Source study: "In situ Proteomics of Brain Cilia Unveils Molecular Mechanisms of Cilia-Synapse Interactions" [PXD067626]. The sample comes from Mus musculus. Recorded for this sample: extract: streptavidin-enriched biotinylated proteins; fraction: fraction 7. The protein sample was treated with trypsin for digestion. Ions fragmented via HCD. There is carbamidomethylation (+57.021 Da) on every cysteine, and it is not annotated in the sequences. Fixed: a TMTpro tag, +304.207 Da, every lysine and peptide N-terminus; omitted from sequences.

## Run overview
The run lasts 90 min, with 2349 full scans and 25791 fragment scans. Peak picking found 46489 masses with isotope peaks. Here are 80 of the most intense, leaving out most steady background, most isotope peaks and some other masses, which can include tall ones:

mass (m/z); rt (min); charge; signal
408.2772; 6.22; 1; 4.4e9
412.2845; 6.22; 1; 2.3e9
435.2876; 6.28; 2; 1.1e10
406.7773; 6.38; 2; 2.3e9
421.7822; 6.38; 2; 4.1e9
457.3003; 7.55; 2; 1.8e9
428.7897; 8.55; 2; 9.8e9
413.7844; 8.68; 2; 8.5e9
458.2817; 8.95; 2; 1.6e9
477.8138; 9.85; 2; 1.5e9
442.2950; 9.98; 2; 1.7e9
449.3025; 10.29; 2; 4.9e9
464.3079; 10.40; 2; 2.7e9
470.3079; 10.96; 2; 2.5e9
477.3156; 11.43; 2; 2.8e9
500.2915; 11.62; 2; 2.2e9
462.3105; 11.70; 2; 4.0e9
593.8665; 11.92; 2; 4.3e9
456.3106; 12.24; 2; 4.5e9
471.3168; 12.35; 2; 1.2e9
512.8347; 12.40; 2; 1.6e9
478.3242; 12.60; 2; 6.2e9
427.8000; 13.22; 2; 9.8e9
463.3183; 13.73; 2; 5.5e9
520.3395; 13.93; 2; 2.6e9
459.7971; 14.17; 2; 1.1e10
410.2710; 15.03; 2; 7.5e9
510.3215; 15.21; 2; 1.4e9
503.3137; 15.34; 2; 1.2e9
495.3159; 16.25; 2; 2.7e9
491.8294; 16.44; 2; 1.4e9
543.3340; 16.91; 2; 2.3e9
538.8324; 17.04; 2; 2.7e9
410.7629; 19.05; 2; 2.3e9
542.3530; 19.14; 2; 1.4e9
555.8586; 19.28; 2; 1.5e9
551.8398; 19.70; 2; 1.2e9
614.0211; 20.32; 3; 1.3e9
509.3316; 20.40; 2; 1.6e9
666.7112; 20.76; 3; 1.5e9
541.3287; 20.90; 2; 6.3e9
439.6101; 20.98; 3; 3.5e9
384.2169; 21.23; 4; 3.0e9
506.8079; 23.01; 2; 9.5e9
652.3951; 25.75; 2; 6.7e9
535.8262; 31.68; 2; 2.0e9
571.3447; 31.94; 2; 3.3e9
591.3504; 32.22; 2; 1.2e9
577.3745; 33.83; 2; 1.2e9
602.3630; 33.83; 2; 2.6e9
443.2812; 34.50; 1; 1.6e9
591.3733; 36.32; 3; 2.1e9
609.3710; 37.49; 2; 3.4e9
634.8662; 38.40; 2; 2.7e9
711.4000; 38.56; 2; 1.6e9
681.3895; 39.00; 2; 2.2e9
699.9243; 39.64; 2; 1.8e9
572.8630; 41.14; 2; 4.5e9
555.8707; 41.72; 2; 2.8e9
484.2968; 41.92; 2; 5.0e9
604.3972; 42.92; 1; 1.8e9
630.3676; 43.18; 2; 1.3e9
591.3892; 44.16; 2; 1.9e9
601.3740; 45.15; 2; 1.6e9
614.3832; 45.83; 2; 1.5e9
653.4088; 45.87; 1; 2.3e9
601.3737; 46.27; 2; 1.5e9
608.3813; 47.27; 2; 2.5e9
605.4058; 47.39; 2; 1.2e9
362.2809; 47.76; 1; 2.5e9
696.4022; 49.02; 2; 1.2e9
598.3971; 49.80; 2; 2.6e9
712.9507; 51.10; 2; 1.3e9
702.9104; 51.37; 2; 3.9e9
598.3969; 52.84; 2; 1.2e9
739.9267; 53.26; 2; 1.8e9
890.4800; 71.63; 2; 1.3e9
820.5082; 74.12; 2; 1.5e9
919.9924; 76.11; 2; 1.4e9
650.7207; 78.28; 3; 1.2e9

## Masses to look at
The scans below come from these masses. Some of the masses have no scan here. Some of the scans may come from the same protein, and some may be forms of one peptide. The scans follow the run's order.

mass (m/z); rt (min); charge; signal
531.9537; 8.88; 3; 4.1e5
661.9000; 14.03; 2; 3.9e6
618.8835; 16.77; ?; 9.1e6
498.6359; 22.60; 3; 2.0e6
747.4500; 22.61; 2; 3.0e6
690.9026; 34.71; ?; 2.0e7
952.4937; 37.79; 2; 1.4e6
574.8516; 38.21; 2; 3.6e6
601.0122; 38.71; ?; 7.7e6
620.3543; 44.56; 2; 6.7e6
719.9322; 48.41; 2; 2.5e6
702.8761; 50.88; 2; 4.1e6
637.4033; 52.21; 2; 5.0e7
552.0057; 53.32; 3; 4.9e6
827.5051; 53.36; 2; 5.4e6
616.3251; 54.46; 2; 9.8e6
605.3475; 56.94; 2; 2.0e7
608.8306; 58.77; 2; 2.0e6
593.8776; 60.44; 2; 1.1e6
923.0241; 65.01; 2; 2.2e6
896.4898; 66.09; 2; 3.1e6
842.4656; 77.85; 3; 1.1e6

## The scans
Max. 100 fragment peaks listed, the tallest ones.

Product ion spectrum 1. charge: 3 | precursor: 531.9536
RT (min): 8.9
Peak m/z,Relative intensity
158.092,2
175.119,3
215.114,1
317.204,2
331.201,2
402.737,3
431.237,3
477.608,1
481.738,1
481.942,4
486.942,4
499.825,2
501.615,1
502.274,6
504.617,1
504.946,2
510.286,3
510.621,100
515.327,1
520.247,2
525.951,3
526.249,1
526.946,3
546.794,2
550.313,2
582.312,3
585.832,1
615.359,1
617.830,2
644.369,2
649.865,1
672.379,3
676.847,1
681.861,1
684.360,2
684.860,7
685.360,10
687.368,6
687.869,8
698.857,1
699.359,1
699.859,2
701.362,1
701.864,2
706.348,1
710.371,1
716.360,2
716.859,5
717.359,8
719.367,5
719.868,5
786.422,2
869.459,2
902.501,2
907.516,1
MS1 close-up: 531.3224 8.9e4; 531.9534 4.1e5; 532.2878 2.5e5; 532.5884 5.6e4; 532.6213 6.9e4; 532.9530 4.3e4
Peak annotations:
- y(1)-NH3, 158.092
- y(1), 175.119
- y(2)-NH3, 215.114
- b(3)++, 331.201
- y(4), 431.237
- b(6)-NH3++, 481.738
- y(5), 502.274
- prec-CH4SO+++, 510.621
- b(2)-NH3, 515.327
- prec-H2O+++, 525.951
- b(7)++, 546.794
- b(8)++, 582.312
- y(6), 615.359
- b(9)++, 617.830
- b(3)-NH3, 644.369
- y(7), 672.379
- b(10)++, 681.861
- b(11)-H2O++, 701.362
- b(11)-NH3++, 701.864
- b(11)++, 710.371
- y(8), 786.422
- y(9)-CH4SO, 869.459
Peptide: RAEM[Oxidation]NGLAAQGR (0.99)
From: Fructose-bisphosphate aldolase C (Aldoc, P05063)

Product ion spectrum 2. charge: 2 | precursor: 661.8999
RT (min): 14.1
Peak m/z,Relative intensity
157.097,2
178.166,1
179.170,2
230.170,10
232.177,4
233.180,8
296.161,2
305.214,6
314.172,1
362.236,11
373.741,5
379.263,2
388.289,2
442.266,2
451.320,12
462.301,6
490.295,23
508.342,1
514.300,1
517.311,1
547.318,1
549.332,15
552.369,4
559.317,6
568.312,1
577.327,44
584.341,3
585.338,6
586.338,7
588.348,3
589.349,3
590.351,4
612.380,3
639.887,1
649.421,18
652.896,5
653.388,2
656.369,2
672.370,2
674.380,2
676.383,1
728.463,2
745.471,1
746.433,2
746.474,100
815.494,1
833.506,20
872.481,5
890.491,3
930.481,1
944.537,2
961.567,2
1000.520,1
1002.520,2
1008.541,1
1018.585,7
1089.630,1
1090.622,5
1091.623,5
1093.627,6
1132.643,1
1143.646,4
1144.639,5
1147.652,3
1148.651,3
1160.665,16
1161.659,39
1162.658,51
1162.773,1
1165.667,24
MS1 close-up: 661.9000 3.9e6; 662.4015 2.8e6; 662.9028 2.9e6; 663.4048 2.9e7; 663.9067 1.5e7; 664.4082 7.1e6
Peak annotations:
- internal PPT, 296.161
- whole tag, 305.214
- b(1), 362.236
- y(4)++, 373.741
- y(1), 451.320
- a(2), 462.301
- b(2), 490.295
- a(3), 549.332
- y(2), 552.369
- b(3)-H2O, 559.317
- b(3), 577.327
- y(3), 649.421
- prec-H2O++, 652.896
- prec-NH3++, 653.388
- b(4)-H2O, 656.369
- b(4), 674.380
- y(4)-H2O, 728.463
- y(4), 746.474
- y(5)-H2O, 815.494
- y(5), 833.506
- b(6), 872.481
- y(6)-NH3, 944.537
- y(6), 961.567
Peptide: GQSPPTK (0.99)
From: Misshapen-like kinase 1 (Mink1, Q9JM52)

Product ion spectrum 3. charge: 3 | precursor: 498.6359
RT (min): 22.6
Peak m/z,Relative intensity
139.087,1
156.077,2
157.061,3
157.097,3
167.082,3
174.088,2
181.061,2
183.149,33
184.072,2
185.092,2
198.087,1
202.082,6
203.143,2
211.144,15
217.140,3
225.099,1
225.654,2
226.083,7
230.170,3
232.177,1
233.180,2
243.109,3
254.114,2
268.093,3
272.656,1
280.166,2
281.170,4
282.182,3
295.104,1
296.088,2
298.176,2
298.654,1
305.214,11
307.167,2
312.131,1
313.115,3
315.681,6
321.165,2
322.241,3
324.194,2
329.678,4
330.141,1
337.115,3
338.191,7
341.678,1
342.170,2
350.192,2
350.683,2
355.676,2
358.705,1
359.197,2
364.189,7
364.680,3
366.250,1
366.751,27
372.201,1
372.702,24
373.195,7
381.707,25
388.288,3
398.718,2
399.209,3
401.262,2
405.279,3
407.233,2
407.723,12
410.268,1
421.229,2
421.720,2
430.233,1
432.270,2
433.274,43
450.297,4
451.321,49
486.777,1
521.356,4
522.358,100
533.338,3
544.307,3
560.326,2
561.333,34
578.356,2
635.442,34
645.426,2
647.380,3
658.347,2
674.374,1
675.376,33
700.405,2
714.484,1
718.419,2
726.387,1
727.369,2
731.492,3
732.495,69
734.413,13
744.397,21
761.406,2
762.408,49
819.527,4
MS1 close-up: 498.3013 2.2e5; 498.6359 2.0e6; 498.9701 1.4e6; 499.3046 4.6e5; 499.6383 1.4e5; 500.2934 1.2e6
Peak annotations:
- internal SP-CO, 157.097
- internal SP-H2O, 167.082
- internal NS-CO, 174.088
- internal PL-CO, 183.149
- internal NS-H2O, 184.072
- internal SP, 185.092
- internal NS, 202.082
- internal PL, 211.144
- internal QN, 243.109
- internal SPL-H2O, 280.166
- internal PLA, 282.182
- internal SPL, 298.176
- whole tag, 305.214
- internal QNS-H2O, 312.131
- internal QNS, 330.141
- y(4)++, 366.751
- y(5)-H2O++, 401.262
- a(1), 405.279
- y(5)++, 410.268
- b(1), 433.274
- y(1), 451.321
- y(2), 522.358
- a(2), 533.338
- b(2)-NH3, 544.307
- b(2), 561.333
- y(3), 635.442
- a(3), 647.380
- b(3)-NH3, 658.347
- b(3), 675.376
- y(4)-H2O, 714.484
- y(4), 732.495
- a(4), 734.413
- b(4)-H2O, 744.397
- b(4), 762.408
- y(5), 819.527
Peptide: QQNSPLAK (0.99)
From: Misshapen-like kinase 1 (Mink1, Q9JM52)

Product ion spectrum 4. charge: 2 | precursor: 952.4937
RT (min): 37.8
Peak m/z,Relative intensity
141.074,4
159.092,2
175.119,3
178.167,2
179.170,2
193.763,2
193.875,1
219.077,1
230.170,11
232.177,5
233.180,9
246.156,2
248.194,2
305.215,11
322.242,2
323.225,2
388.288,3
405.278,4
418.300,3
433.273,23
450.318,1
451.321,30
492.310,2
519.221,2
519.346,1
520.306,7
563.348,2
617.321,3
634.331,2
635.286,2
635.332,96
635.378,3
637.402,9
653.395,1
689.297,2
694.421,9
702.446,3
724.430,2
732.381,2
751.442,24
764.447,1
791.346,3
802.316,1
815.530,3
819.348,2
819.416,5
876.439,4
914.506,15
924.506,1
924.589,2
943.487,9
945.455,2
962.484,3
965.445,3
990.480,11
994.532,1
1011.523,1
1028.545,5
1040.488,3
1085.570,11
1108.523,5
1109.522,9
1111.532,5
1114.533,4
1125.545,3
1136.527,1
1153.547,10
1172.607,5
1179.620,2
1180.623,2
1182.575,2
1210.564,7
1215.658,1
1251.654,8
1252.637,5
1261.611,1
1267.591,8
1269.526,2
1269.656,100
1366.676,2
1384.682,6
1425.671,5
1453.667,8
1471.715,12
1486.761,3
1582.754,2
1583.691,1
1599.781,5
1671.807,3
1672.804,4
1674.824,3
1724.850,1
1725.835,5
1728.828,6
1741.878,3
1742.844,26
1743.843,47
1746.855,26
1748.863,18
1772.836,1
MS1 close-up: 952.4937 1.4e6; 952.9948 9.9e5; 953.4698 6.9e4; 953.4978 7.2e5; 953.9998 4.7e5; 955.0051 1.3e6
Peak annotations:
- Imm-W, 159.092
- whole tag, 305.215
- a(1), 405.278
- b(1), 433.273
- y(1), 451.321
- a(2), 492.310
- internal PSGNY, 519.221
- b(2), 520.306
- b(3)-H2O, 617.321
- b(3), 635.332
- y(2), 637.402
- y(3), 694.421
- b(4), 732.381
- y(4), 751.442
- b(5), 819.416
- b(6), 876.439
- y(5), 914.506
- prec-H2O++, 943.487
- a(7), 962.484
- b(7), 990.480
- y(6)-NH3, 1011.523
- y(6), 1028.545
- y(7), 1085.570
- a(8), 1125.545
- b(8)-NH3, 1136.527
- b(8), 1153.547
- y(8), 1172.607
- a(9), 1182.575
- b(9), 1210.564
- y(9)-H2O, 1251.654
- y(9)-NH3, 1252.637
- b(10), 1267.591
- y(9), 1269.656
- y(10)-H2O, 1366.676
- y(10), 1384.682
- a(11), 1425.671
- b(11), 1453.667
- y(11), 1471.715
Peptide: QSDPSGNYGGWK (0.99)
From: Proteasome subunit alpha type-4 (Psma4, Q9R1P0)

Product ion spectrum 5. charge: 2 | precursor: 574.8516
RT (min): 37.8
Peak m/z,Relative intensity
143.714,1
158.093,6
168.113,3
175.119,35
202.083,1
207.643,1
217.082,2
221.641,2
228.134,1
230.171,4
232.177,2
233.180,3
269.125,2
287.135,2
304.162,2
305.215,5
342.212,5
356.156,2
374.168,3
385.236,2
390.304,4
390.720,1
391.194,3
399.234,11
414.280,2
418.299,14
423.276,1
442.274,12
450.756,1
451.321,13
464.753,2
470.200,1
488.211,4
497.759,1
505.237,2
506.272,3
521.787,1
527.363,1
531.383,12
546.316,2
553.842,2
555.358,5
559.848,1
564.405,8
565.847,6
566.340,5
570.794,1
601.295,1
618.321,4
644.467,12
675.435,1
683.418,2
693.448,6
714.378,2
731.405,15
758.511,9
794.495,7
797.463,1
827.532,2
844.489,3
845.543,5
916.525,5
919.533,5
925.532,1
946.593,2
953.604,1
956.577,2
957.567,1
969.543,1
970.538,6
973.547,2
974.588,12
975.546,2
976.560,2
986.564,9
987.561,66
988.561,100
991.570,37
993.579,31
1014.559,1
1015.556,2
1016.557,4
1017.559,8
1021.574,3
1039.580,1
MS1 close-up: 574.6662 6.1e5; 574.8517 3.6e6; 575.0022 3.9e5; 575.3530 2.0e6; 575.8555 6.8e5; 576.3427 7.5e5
Peak annotations:
- y(1)-NH3, 158.093
- y(1), 175.119
- y(2)-NH3, 287.135
- y(2), 304.162
- whole tag, 305.215
- y(3)-NH3, 374.168
- a(1), 390.304
- y(3), 391.194
- b(1), 418.299
- y(4)-NH3, 488.211
- y(4), 505.237
- b(2), 531.383
- prec-H2O++, 565.847
- prec-NH3++, 566.340
- y(5)-NH3, 601.295
- y(5), 618.321
- b(3), 644.467
- y(6)-NH3, 714.378
- y(6), 731.405
- b(4), 758.511
- b(5)-H2O, 827.532
- b(5), 845.543
- a(6), 946.593
- b(6)-H2O, 956.577
- b(6)-NH3, 957.567
- b(6), 974.588
Peptide: ILLNSER (0.99)
From: Phosphatidylinositol 3-kinase regulatory subunit beta (Pik3r2, O08908)

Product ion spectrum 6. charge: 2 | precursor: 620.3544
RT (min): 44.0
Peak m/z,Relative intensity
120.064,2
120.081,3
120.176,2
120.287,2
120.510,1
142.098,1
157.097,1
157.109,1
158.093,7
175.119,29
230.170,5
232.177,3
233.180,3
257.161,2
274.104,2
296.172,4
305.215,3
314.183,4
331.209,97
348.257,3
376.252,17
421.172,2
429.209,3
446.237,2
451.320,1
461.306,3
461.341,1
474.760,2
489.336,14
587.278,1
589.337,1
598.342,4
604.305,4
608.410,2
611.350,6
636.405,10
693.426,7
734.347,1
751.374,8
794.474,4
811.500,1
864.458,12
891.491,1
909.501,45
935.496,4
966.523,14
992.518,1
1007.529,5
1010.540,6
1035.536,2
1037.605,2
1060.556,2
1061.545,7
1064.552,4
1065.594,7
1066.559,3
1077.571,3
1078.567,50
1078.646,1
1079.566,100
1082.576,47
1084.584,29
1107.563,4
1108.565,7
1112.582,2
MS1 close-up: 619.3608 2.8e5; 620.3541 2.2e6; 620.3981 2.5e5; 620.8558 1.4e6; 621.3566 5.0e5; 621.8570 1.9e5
Peak annotations:
- Imm-F, 120.081
- internal GV, 157.097
- y(1)-H2O, 157.109
- y(1)-NH3, 158.093
- y(1), 175.119
- y(2)-NH3, 257.161
- internal GTD, 274.104
- whole tag, 305.215
- y(3)-NH3, 314.183
- y(3), 331.209
- a(1), 348.257
- b(1), 376.252
- internal FGTD, 421.172
- y(4)-NH3, 429.209
- y(4), 446.237
- a(2), 461.341
- b(2), 489.336
- y(6)-NH3, 587.278
- y(6), 604.305
- a(3), 608.410
- prec-H2O++, 611.350
- b(3), 636.405
- b(4), 693.426
- y(7)-NH3, 734.347
- y(7), 751.374
- b(5), 794.474
- y(8), 864.458
- b(6)-H2O, 891.491
- b(6), 909.501
- b(7), 966.523
- b(8), 1065.594
Peptide: ALFGTDGVR (0.99)
From: Nucleoside diphosphate kinase homolog 7 (Nme7, Q9QXL8)

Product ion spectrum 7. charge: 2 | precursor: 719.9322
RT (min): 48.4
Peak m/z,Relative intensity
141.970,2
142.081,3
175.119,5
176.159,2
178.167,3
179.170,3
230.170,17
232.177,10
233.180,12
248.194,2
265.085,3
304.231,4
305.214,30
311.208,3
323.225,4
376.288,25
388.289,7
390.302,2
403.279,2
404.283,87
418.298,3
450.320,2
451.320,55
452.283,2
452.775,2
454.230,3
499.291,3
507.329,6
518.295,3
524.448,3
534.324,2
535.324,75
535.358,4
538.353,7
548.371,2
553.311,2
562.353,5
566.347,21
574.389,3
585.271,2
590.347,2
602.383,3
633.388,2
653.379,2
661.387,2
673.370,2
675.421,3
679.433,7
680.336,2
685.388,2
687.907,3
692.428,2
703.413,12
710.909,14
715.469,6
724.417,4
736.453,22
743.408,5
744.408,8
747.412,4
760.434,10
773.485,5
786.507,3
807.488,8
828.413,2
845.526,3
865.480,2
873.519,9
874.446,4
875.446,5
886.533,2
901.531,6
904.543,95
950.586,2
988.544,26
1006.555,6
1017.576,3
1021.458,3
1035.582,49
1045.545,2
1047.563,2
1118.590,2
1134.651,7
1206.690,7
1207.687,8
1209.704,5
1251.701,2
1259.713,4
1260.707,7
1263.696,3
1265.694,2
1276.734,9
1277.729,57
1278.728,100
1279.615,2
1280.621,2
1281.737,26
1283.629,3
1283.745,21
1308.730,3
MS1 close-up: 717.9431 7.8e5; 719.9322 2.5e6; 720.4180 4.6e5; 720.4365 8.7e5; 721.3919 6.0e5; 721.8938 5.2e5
Peak annotations:
- whole tag, 305.214
- a(1), 376.288
- b(1), 404.283
- y(1), 451.320
- y(6)++, 452.775
- internal PAGID, 454.230
- a(2), 507.329
- y(7)++, 518.295
- b(2), 535.324
- y(2), 566.347
- a(4), 675.421
- y(3), 679.433
- b(4), 703.413
- y(4), 736.453
- b(5), 760.434
- y(5), 807.488
- a(6), 845.526
- b(6), 873.519
- y(6)-H2O, 886.533
- y(6), 904.543
- b(7), 988.544
- y(7)-H2O, 1017.576
- y(7), 1035.582
Peptide: VMPAGIDK (0.99)
From: MKIAA0225 protein (Nup205, Q6ZQG1)

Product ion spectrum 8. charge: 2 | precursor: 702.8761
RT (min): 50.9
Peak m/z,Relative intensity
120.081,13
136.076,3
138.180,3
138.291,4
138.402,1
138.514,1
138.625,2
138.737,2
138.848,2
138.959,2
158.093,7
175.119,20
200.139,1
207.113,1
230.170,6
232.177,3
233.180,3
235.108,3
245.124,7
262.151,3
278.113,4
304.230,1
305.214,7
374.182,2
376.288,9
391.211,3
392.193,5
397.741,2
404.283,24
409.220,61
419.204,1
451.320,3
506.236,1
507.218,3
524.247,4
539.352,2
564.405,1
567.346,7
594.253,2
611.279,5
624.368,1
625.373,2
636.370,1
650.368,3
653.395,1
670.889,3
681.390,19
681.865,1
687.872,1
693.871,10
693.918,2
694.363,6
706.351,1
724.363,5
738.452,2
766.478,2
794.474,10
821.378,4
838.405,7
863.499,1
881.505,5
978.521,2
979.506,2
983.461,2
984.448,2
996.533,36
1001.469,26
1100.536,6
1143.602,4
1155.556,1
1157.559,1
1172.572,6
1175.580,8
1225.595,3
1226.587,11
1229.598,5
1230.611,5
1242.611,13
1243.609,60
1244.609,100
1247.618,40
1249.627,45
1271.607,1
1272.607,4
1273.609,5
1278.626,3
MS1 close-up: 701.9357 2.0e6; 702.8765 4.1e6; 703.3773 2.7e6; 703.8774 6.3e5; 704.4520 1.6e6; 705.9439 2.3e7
Peak annotations:
- Imm-F, 120.081
- Imm-Y, 136.076
- y(1)-NH3, 158.093
- y(1), 175.119
- internal FS-CO, 207.113
- internal FS, 235.108
- y(2)-NH3, 245.124
- y(2), 262.151
- internal YN, 278.113
- whole tag, 305.214
- a(1), 376.288
- y(3)-H2O, 391.211
- y(3)-NH3, 392.193
- b(1), 404.283
- y(3), 409.220
- y(4)-H2O, 506.236
- y(4)-NH3, 507.218
- y(4), 524.247
- a(2), 539.352
- b(2), 567.346
- y(5)-NH3, 594.253
- y(5), 611.279
- a(3), 653.395
- b(3), 681.390
- prec-H2O++, 693.871
- prec-NH3++, 694.363
- y(6)-H2O, 706.351
- y(6), 724.363
- a(4), 766.478
- b(4), 794.474
- y(7)-NH3, 821.378
- y(7), 838.405
- b(5)-H2O, 863.499
- b(5), 881.505
- b(6)-H2O, 978.521
- b(6)-NH3, 979.506
- y(8)-H2O, 983.461
- y(8)-NH3, 984.448
- b(6), 996.533
- y(8), 1001.469
- b(7), 1143.602
Peptide: VYNISDFSR (0.99)
From: Acyl-CoA (8-3)-desaturase (Fads1, Q920L1)

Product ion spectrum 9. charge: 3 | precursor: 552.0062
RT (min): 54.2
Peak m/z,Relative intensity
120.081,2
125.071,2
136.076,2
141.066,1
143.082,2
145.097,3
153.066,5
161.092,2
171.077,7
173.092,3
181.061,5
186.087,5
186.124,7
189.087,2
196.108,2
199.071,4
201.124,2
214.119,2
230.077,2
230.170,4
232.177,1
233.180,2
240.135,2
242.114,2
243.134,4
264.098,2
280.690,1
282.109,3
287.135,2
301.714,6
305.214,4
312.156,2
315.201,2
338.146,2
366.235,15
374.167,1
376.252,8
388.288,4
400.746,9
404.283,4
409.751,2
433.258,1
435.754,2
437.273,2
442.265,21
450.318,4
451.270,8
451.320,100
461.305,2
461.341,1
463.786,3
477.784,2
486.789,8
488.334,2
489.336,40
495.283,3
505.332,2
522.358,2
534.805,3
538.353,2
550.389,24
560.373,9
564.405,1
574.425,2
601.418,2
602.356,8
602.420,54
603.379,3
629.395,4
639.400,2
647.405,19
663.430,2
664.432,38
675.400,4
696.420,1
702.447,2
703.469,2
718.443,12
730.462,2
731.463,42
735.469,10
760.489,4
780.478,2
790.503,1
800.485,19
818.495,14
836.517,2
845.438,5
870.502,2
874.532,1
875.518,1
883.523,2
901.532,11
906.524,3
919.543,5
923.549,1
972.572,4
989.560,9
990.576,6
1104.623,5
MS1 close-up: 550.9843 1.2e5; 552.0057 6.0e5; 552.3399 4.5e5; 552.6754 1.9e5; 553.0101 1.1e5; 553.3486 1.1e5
Peak annotations:
- internal TA-CO, 145.097
- internal ST-CO, 161.092
- internal ST-H2O, 171.077
- internal TA, 173.092
- internal AN, 186.087
- internal NV-CO, 186.124
- internal ST, 189.087
- internal NV, 214.119
- internal LE, 243.134
- internal TAN, 287.135
- whole tag, 305.214
- internal STAN, 374.167
- b(1), 376.252
- y(1), 451.320
- a(2), 461.341
- b(2), 489.336
- y(2), 550.389
- a(3), 574.425
- b(3), 602.420
- y(3)-NH3, 647.405
- y(3), 664.432
- a(4), 703.469
- y(4)-NH3, 718.443
- b(4), 731.463
- y(4), 735.469
- a(5), 790.503
- b(5)-H2O, 800.485
- b(5), 818.495
- y(5), 836.517
- b(6)-H2O, 901.532
- y(6)-NH3, 906.524
- b(6), 919.543
- y(6), 923.549
- b(7)-H2O, 972.572
- b(7), 990.576
- b(8), 1104.623
Peptide: ALLESTANVK (0.99)
From: Homer protein homolog 1 (Homer1, Q9Z2Y3)

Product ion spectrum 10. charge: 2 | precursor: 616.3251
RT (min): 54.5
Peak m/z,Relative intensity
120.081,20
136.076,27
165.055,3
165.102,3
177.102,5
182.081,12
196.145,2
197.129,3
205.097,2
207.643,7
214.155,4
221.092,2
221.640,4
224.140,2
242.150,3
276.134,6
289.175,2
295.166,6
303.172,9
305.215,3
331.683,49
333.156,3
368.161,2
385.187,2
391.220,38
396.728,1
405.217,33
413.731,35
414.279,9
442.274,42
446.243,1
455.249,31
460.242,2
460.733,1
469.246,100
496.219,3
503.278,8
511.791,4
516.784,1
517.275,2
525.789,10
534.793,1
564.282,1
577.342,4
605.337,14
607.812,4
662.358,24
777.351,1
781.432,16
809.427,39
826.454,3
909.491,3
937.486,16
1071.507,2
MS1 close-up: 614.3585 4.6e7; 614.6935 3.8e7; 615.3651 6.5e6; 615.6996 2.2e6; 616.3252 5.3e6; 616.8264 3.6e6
Peak annotations:
- Imm-F, 120.081
- Imm-Y, 136.076
- internal GF-CO, 177.102
- y(1), 182.081
- internal GF, 205.097
- internal QL-CO, 214.155
- internal YG, 221.092
- internal QL, 242.150
- internal FQ, 276.134
- y(2), 295.166
- whole tag, 305.215
- internal GFQ, 333.156
- internal YGF, 368.161
- b(4)++, 405.217
- a(1), 414.279
- b(1), 442.274
- internal GFQL, 446.243
- b(5)-H2O++, 460.242
- b(5)-NH3++, 460.733
- b(5)++, 469.246
- internal YGFQ, 496.219
- b(6)-H2O++, 516.784
- b(6)-NH3++, 517.275
- b(6)++, 525.789
- a(2), 577.342
- b(2), 605.337
- prec-NH3++, 607.812
- b(3), 662.358
- a(4), 781.432
- b(4), 809.427
- a(5), 909.491
- b(5), 937.486
Peptide: HYGFQLY (0.98)
From: Proteasome subunit alpha type-4 (Psma4, Q9R1P0)

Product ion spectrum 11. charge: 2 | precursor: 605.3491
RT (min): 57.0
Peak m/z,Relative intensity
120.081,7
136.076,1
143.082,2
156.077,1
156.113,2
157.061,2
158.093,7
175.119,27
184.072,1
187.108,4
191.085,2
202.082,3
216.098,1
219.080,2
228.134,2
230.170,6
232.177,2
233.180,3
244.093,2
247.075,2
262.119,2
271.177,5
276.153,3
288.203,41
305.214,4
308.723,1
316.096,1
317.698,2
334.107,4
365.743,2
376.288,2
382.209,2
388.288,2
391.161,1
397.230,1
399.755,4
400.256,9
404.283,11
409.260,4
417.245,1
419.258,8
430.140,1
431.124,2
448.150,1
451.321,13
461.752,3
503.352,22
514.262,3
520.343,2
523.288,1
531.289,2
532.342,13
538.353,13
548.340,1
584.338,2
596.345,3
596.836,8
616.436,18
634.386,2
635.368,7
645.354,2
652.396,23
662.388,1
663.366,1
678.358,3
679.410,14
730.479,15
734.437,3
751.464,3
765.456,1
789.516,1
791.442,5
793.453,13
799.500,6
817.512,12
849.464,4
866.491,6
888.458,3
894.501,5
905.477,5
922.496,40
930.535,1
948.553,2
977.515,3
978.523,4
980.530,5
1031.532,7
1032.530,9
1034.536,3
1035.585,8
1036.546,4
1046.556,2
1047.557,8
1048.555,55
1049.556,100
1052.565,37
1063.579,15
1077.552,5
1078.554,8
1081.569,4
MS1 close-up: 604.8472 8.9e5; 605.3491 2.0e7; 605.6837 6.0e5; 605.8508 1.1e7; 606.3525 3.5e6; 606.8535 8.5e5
Peak annotations:
- Imm-F, 120.081
- y(1)-NH3, 158.093
- y(1), 175.119
- y(2)-NH3, 271.177
- y(2), 288.203
- whole tag, 305.214
- internal FNE, 391.161
- y(3), 417.245
- b(1), 419.258
- y(4)-NH3, 514.262
- y(4), 531.289
- b(2), 532.342
- prec-H2O++, 596.345
- prec-NH3++, 596.836
- b(3)-NH3, 662.388
- y(5), 678.358
- b(3), 679.410
- a(4), 765.456
- y(6), 791.442
- b(4), 793.453
- a(5), 894.501
- b(5)-NH3, 905.477
- b(5), 922.496
- b(6), 1035.585
Peptide: NLFNELR (0.99)
From: Transmembrane protein 33 (Tmem33, Q9CR67)

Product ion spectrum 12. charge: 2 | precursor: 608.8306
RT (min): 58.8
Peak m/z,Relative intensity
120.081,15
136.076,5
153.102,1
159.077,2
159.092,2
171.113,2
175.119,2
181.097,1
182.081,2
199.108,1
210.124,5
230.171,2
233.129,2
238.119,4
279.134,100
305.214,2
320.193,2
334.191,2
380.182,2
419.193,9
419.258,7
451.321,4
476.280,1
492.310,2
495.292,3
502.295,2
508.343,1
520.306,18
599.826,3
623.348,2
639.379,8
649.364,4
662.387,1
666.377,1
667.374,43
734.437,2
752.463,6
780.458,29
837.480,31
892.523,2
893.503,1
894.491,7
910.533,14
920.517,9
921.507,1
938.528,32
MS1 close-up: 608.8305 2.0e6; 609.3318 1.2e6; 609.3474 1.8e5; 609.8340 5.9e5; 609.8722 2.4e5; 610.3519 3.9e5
Peak annotations:
- Imm-F, 120.081
- Imm-Y, 136.076
- internal GT, 159.077
- internal IG, 171.113
- internal TP-H2O, 181.097
- y(1), 182.081
- internal TP, 199.108
- y(2), 279.134
- whole tag, 305.214
- y(3), 380.182
- y(4)-H2O, 419.193
- b(1), 419.258
- a(2), 492.310
- b(2)-H2O, 502.295
- b(2), 520.306
- prec-H2O++, 599.826
- a(3), 639.379
- b(3)-H2O, 649.364
- b(3), 667.374
- a(4), 752.463
- b(4), 780.458
- b(5), 837.480
- a(6), 910.533
- b(6)-H2O, 920.517
- b(6)-NH3, 921.507
- b(6), 938.528
Peptide: NTFIGTPY (0.99)
From: Misshapen-like kinase 1 (Mink1, Q9JM52) (or a close relative)

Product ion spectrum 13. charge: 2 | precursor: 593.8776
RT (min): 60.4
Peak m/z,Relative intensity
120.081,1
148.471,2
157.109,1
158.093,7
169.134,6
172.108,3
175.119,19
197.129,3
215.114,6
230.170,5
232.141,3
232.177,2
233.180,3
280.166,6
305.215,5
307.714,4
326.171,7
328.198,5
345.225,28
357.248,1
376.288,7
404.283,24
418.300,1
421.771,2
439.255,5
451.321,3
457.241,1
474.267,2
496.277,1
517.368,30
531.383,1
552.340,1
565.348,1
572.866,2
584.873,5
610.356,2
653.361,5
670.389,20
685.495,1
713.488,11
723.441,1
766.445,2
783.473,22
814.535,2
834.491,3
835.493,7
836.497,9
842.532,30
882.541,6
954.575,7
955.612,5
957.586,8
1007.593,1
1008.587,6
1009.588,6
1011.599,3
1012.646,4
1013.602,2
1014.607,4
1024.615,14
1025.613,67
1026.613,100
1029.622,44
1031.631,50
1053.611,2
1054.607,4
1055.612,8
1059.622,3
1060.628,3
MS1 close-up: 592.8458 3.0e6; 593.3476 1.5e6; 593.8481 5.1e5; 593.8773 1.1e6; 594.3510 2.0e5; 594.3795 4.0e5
Peak annotations:
- y(1)-H2O, 157.109
- y(1)-NH3, 158.093
- y(1), 175.119
- y(2)-NH3, 215.114
- y(2), 232.141
- whole tag, 305.215
- internal PVE, 326.171
- y(3)-NH3, 328.198
- y(3), 345.225
- a(1), 376.288
- b(1), 404.283
- internal LPVE, 439.255
- y(4)-NH3, 457.241
- y(4), 474.267
- internal PVELG, 496.277
- b(2), 517.368
- prec-H2O++, 584.873
- y(6)-NH3, 653.361
- y(6), 670.389
- a(4), 685.495
- b(4), 713.488
- y(7)-NH3, 766.445
- y(7), 783.473
- a(5), 814.535
- b(5), 842.532
- b(6), 955.612
- b(7), 1012.646
Peptide: VLPVELGR (0.99)
From: Acyl-CoA (8-3)-desaturase (Fads1, Q920L1)

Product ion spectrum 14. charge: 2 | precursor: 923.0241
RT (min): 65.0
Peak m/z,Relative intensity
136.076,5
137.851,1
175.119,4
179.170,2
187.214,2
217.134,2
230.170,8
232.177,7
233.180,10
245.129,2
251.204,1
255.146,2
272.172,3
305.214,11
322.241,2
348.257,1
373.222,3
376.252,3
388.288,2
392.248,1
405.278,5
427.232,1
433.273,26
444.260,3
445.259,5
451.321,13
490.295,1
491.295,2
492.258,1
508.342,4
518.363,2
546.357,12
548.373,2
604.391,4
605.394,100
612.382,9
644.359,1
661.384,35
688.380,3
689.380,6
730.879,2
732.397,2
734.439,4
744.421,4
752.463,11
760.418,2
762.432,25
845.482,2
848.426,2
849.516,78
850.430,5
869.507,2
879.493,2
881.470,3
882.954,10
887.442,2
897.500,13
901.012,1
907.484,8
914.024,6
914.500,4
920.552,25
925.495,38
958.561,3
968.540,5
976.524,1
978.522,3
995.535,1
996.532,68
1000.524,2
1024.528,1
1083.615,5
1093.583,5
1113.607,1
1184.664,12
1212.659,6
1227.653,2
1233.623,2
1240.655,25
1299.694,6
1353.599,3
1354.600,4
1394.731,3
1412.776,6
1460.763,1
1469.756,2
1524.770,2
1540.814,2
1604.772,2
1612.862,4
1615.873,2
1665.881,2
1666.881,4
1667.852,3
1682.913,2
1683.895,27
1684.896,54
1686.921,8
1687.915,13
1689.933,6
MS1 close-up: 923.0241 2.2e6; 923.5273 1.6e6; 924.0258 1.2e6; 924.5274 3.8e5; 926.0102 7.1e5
Peak annotations:
- Imm-Y, 136.076
- internal PF-CO, 217.134
- internal PF, 245.129
- whole tag, 305.214
- a(1), 405.278
- b(1), 433.273
- y(1), 451.321
- y(2), 508.342
- a(2), 518.363
- b(2), 546.357
- y(3), 605.394
- b(3)-NH3, 644.359
- b(3), 661.384
- a(4), 734.439
- b(4)-H2O, 744.421
- y(4), 752.463
- b(4), 762.432
- y(5), 849.516
- a(5), 897.500
- b(5)-H2O, 907.484
- prec-H2O++, 914.024
- y(6), 920.552
- b(5), 925.495
- a(6), 968.540
- b(6)-H2O, 978.522
- b(6), 996.532
- y(7), 1083.615
- b(7), 1093.583
- y(8), 1184.664
- a(8), 1212.659
- b(8), 1240.655
- y(9), 1299.694
- b(10), 1394.731
- y(10), 1412.776
Peptide: QLDTYAPFPGK (0.99)
From: MKIAA0225 protein (Nup205, Q6ZQG1)

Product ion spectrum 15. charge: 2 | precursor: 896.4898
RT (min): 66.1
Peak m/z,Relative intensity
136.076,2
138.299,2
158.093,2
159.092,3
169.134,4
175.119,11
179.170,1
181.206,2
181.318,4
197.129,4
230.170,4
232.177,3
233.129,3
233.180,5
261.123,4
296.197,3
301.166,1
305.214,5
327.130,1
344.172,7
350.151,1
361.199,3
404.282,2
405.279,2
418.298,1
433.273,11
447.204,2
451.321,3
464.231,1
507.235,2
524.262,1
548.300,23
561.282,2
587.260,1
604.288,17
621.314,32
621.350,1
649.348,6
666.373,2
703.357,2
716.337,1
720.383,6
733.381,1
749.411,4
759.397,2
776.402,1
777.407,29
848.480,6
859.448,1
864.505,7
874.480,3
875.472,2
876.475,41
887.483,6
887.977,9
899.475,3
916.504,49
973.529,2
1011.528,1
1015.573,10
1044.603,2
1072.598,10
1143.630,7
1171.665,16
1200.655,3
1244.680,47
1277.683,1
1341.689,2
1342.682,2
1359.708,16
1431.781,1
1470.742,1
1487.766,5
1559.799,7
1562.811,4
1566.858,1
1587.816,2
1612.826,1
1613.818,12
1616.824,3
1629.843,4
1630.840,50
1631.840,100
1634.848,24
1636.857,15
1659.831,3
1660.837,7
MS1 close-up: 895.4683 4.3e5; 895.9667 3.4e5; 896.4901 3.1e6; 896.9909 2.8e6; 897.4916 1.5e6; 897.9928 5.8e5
Peak annotations:
- Imm-Y, 136.076
- y(1)-NH3, 158.093
- Imm-W, 159.092
- internal VP-CO, 169.134
- y(1), 175.119
- internal VP, 197.129
- internal PY-CO, 233.129
- internal PY, 261.123
- internal VPV, 296.197
- whole tag, 305.214
- y(2)-NH3, 344.172
- internal YW, 350.151
- y(2), 361.199
- a(1), 405.279
- b(1), 433.273
- internal PYW, 447.204
- y(3)-NH3, 507.235
- y(3), 524.262
- b(2), 548.300
- y(4)-NH3, 604.288
- y(4), 621.314
- a(3), 621.350
- b(3), 649.348
- y(5)-NH3, 703.357
- y(5), 720.383
- a(4), 749.411
- b(4)-H2O, 759.397
- b(4), 777.407
- a(5), 848.480
- b(5)-NH3, 859.448
- b(5), 876.475
- prec-H2O++, 887.483
- prec-NH3++, 887.977
- y(7)-NH3, 899.475
- y(7), 916.504
- b(6), 973.529
- y(8), 1015.573
- a(7), 1044.603
- b(7), 1072.598
- y(9), 1143.630
- b(8), 1171.665
- y(10), 1244.680
- y(11)-H2O, 1341.689
- y(11)-NH3, 1342.682
- y(11), 1359.708
- b(10), 1431.781
Peptide: QDTQVPVVPYWR (0.99)
From: MKIAA0225 protein (Nup205, Q6ZQG1)

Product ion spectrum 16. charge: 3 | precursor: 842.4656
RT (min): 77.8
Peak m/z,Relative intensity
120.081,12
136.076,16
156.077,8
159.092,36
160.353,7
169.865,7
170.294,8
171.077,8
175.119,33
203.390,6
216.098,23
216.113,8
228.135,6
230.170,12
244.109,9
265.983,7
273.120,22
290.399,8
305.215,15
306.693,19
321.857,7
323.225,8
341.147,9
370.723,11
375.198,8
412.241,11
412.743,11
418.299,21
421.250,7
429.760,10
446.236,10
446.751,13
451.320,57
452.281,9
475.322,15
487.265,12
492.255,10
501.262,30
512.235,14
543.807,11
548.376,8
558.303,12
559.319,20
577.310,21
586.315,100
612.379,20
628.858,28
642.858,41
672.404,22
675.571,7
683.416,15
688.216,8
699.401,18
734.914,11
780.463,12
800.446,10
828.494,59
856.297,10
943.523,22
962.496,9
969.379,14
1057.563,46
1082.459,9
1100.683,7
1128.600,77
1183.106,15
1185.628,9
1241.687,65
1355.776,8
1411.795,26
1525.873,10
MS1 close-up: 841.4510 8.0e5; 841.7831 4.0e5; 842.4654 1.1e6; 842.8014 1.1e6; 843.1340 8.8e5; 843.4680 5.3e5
Peak annotations:
- y(1), 175.119
- whole tag, 305.215
- b(3)++, 306.693
- b(5)++, 370.723
- y(3), 375.198
- b(6)-H2O++, 412.241
- b(6)-H2O++ M+1, 412.743
- b(1), 418.299
- b(6)++, 421.250
- y(4), 446.236
- b(2), 475.322
- b(7)-H2O++, 492.255
- b(7)++, 501.262
- y(5), 559.319
- b(9)-H2O++, 577.310
- b(9)++, 586.315
- b(3), 612.379
- b(10)++, 642.858
- y(6), 672.404
- b(4), 683.416
- b(11)++, 699.401
- b(12)++, 734.914
- y(8), 828.494
- y(9), 943.523
- y(10), 1057.563
- y(11), 1128.600
- y(12), 1241.687
- y(14), 1411.795
Peptide: IGHAGTCLGILANDGVLLAAER (0.99)
From: Proteasome subunit alpha type-4 (Psma4, Q9R1P0)

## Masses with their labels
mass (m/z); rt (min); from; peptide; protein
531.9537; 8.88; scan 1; RAEM[Oxidation]NGLAAQGR; Aldoc
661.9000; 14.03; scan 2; GQSPPTK; Mink1
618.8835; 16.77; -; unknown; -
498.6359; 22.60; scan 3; QQNSPLAK; Mink1
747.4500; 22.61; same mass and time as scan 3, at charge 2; QQNSPLAK; Mink1
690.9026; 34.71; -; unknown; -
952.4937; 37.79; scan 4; QSDPSGNYGGWK; Psma4
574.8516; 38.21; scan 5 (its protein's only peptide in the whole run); ILLNSER; Pik3r2 (rests on one peptide)
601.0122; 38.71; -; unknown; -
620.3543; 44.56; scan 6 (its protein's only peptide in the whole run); ALFGTDGVR; Nme7 (rests on one peptide)
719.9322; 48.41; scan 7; VMPAGIDK; Nup205
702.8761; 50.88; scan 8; VYNISDFSR; Fads1
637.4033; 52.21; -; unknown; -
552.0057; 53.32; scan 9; ALLESTANVK; Homer1
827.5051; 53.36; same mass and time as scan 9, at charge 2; ALLESTANVK; Homer1
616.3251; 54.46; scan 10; HYGFQLY; Psma4
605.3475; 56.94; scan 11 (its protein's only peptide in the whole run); NLFNELR; Tmem33 (rests on one peptide)
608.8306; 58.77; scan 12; NTFIGTPY; Mink1 (or a close relative)
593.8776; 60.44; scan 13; VLPVELGR; Fads1
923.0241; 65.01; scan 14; QLDTYAPFPGK; Nup205
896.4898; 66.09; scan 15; QDTQVPVVPYWR; Nup205
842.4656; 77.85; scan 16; IGHAGTCLGILANDGVLLAAER; Psma4

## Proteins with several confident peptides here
- Scans 2, 3 and 12: 3 peptides of Misshapen-like kinase 1 (Mink1, Q9JM52). These scans cover residues 186-193, 534-541 and 901-907 of its 1308 residues. 1 of the peptides could also come from a close relative.
- Scans 4, 10 and 16: 3 peptides of Proteasome subunit alpha type-4 (Psma4, Q9R1P0). These scans cover residues 28-49 and 142-160 of its 261 residues.
- Scans 7, 14 and 15: 3 peptides of MKIAA0225 protein (Nup205, Q6ZQG1). These scans cover residues 888-898, 1857-1868 and 1918-1925 of its 2067 residues.
- Scans 8 and 13: 2 peptides of Acyl-CoA (8-3)-desaturase (Fads1, Q920L1). These scans cover residues 45-53 and 247-254 of its 447 residues.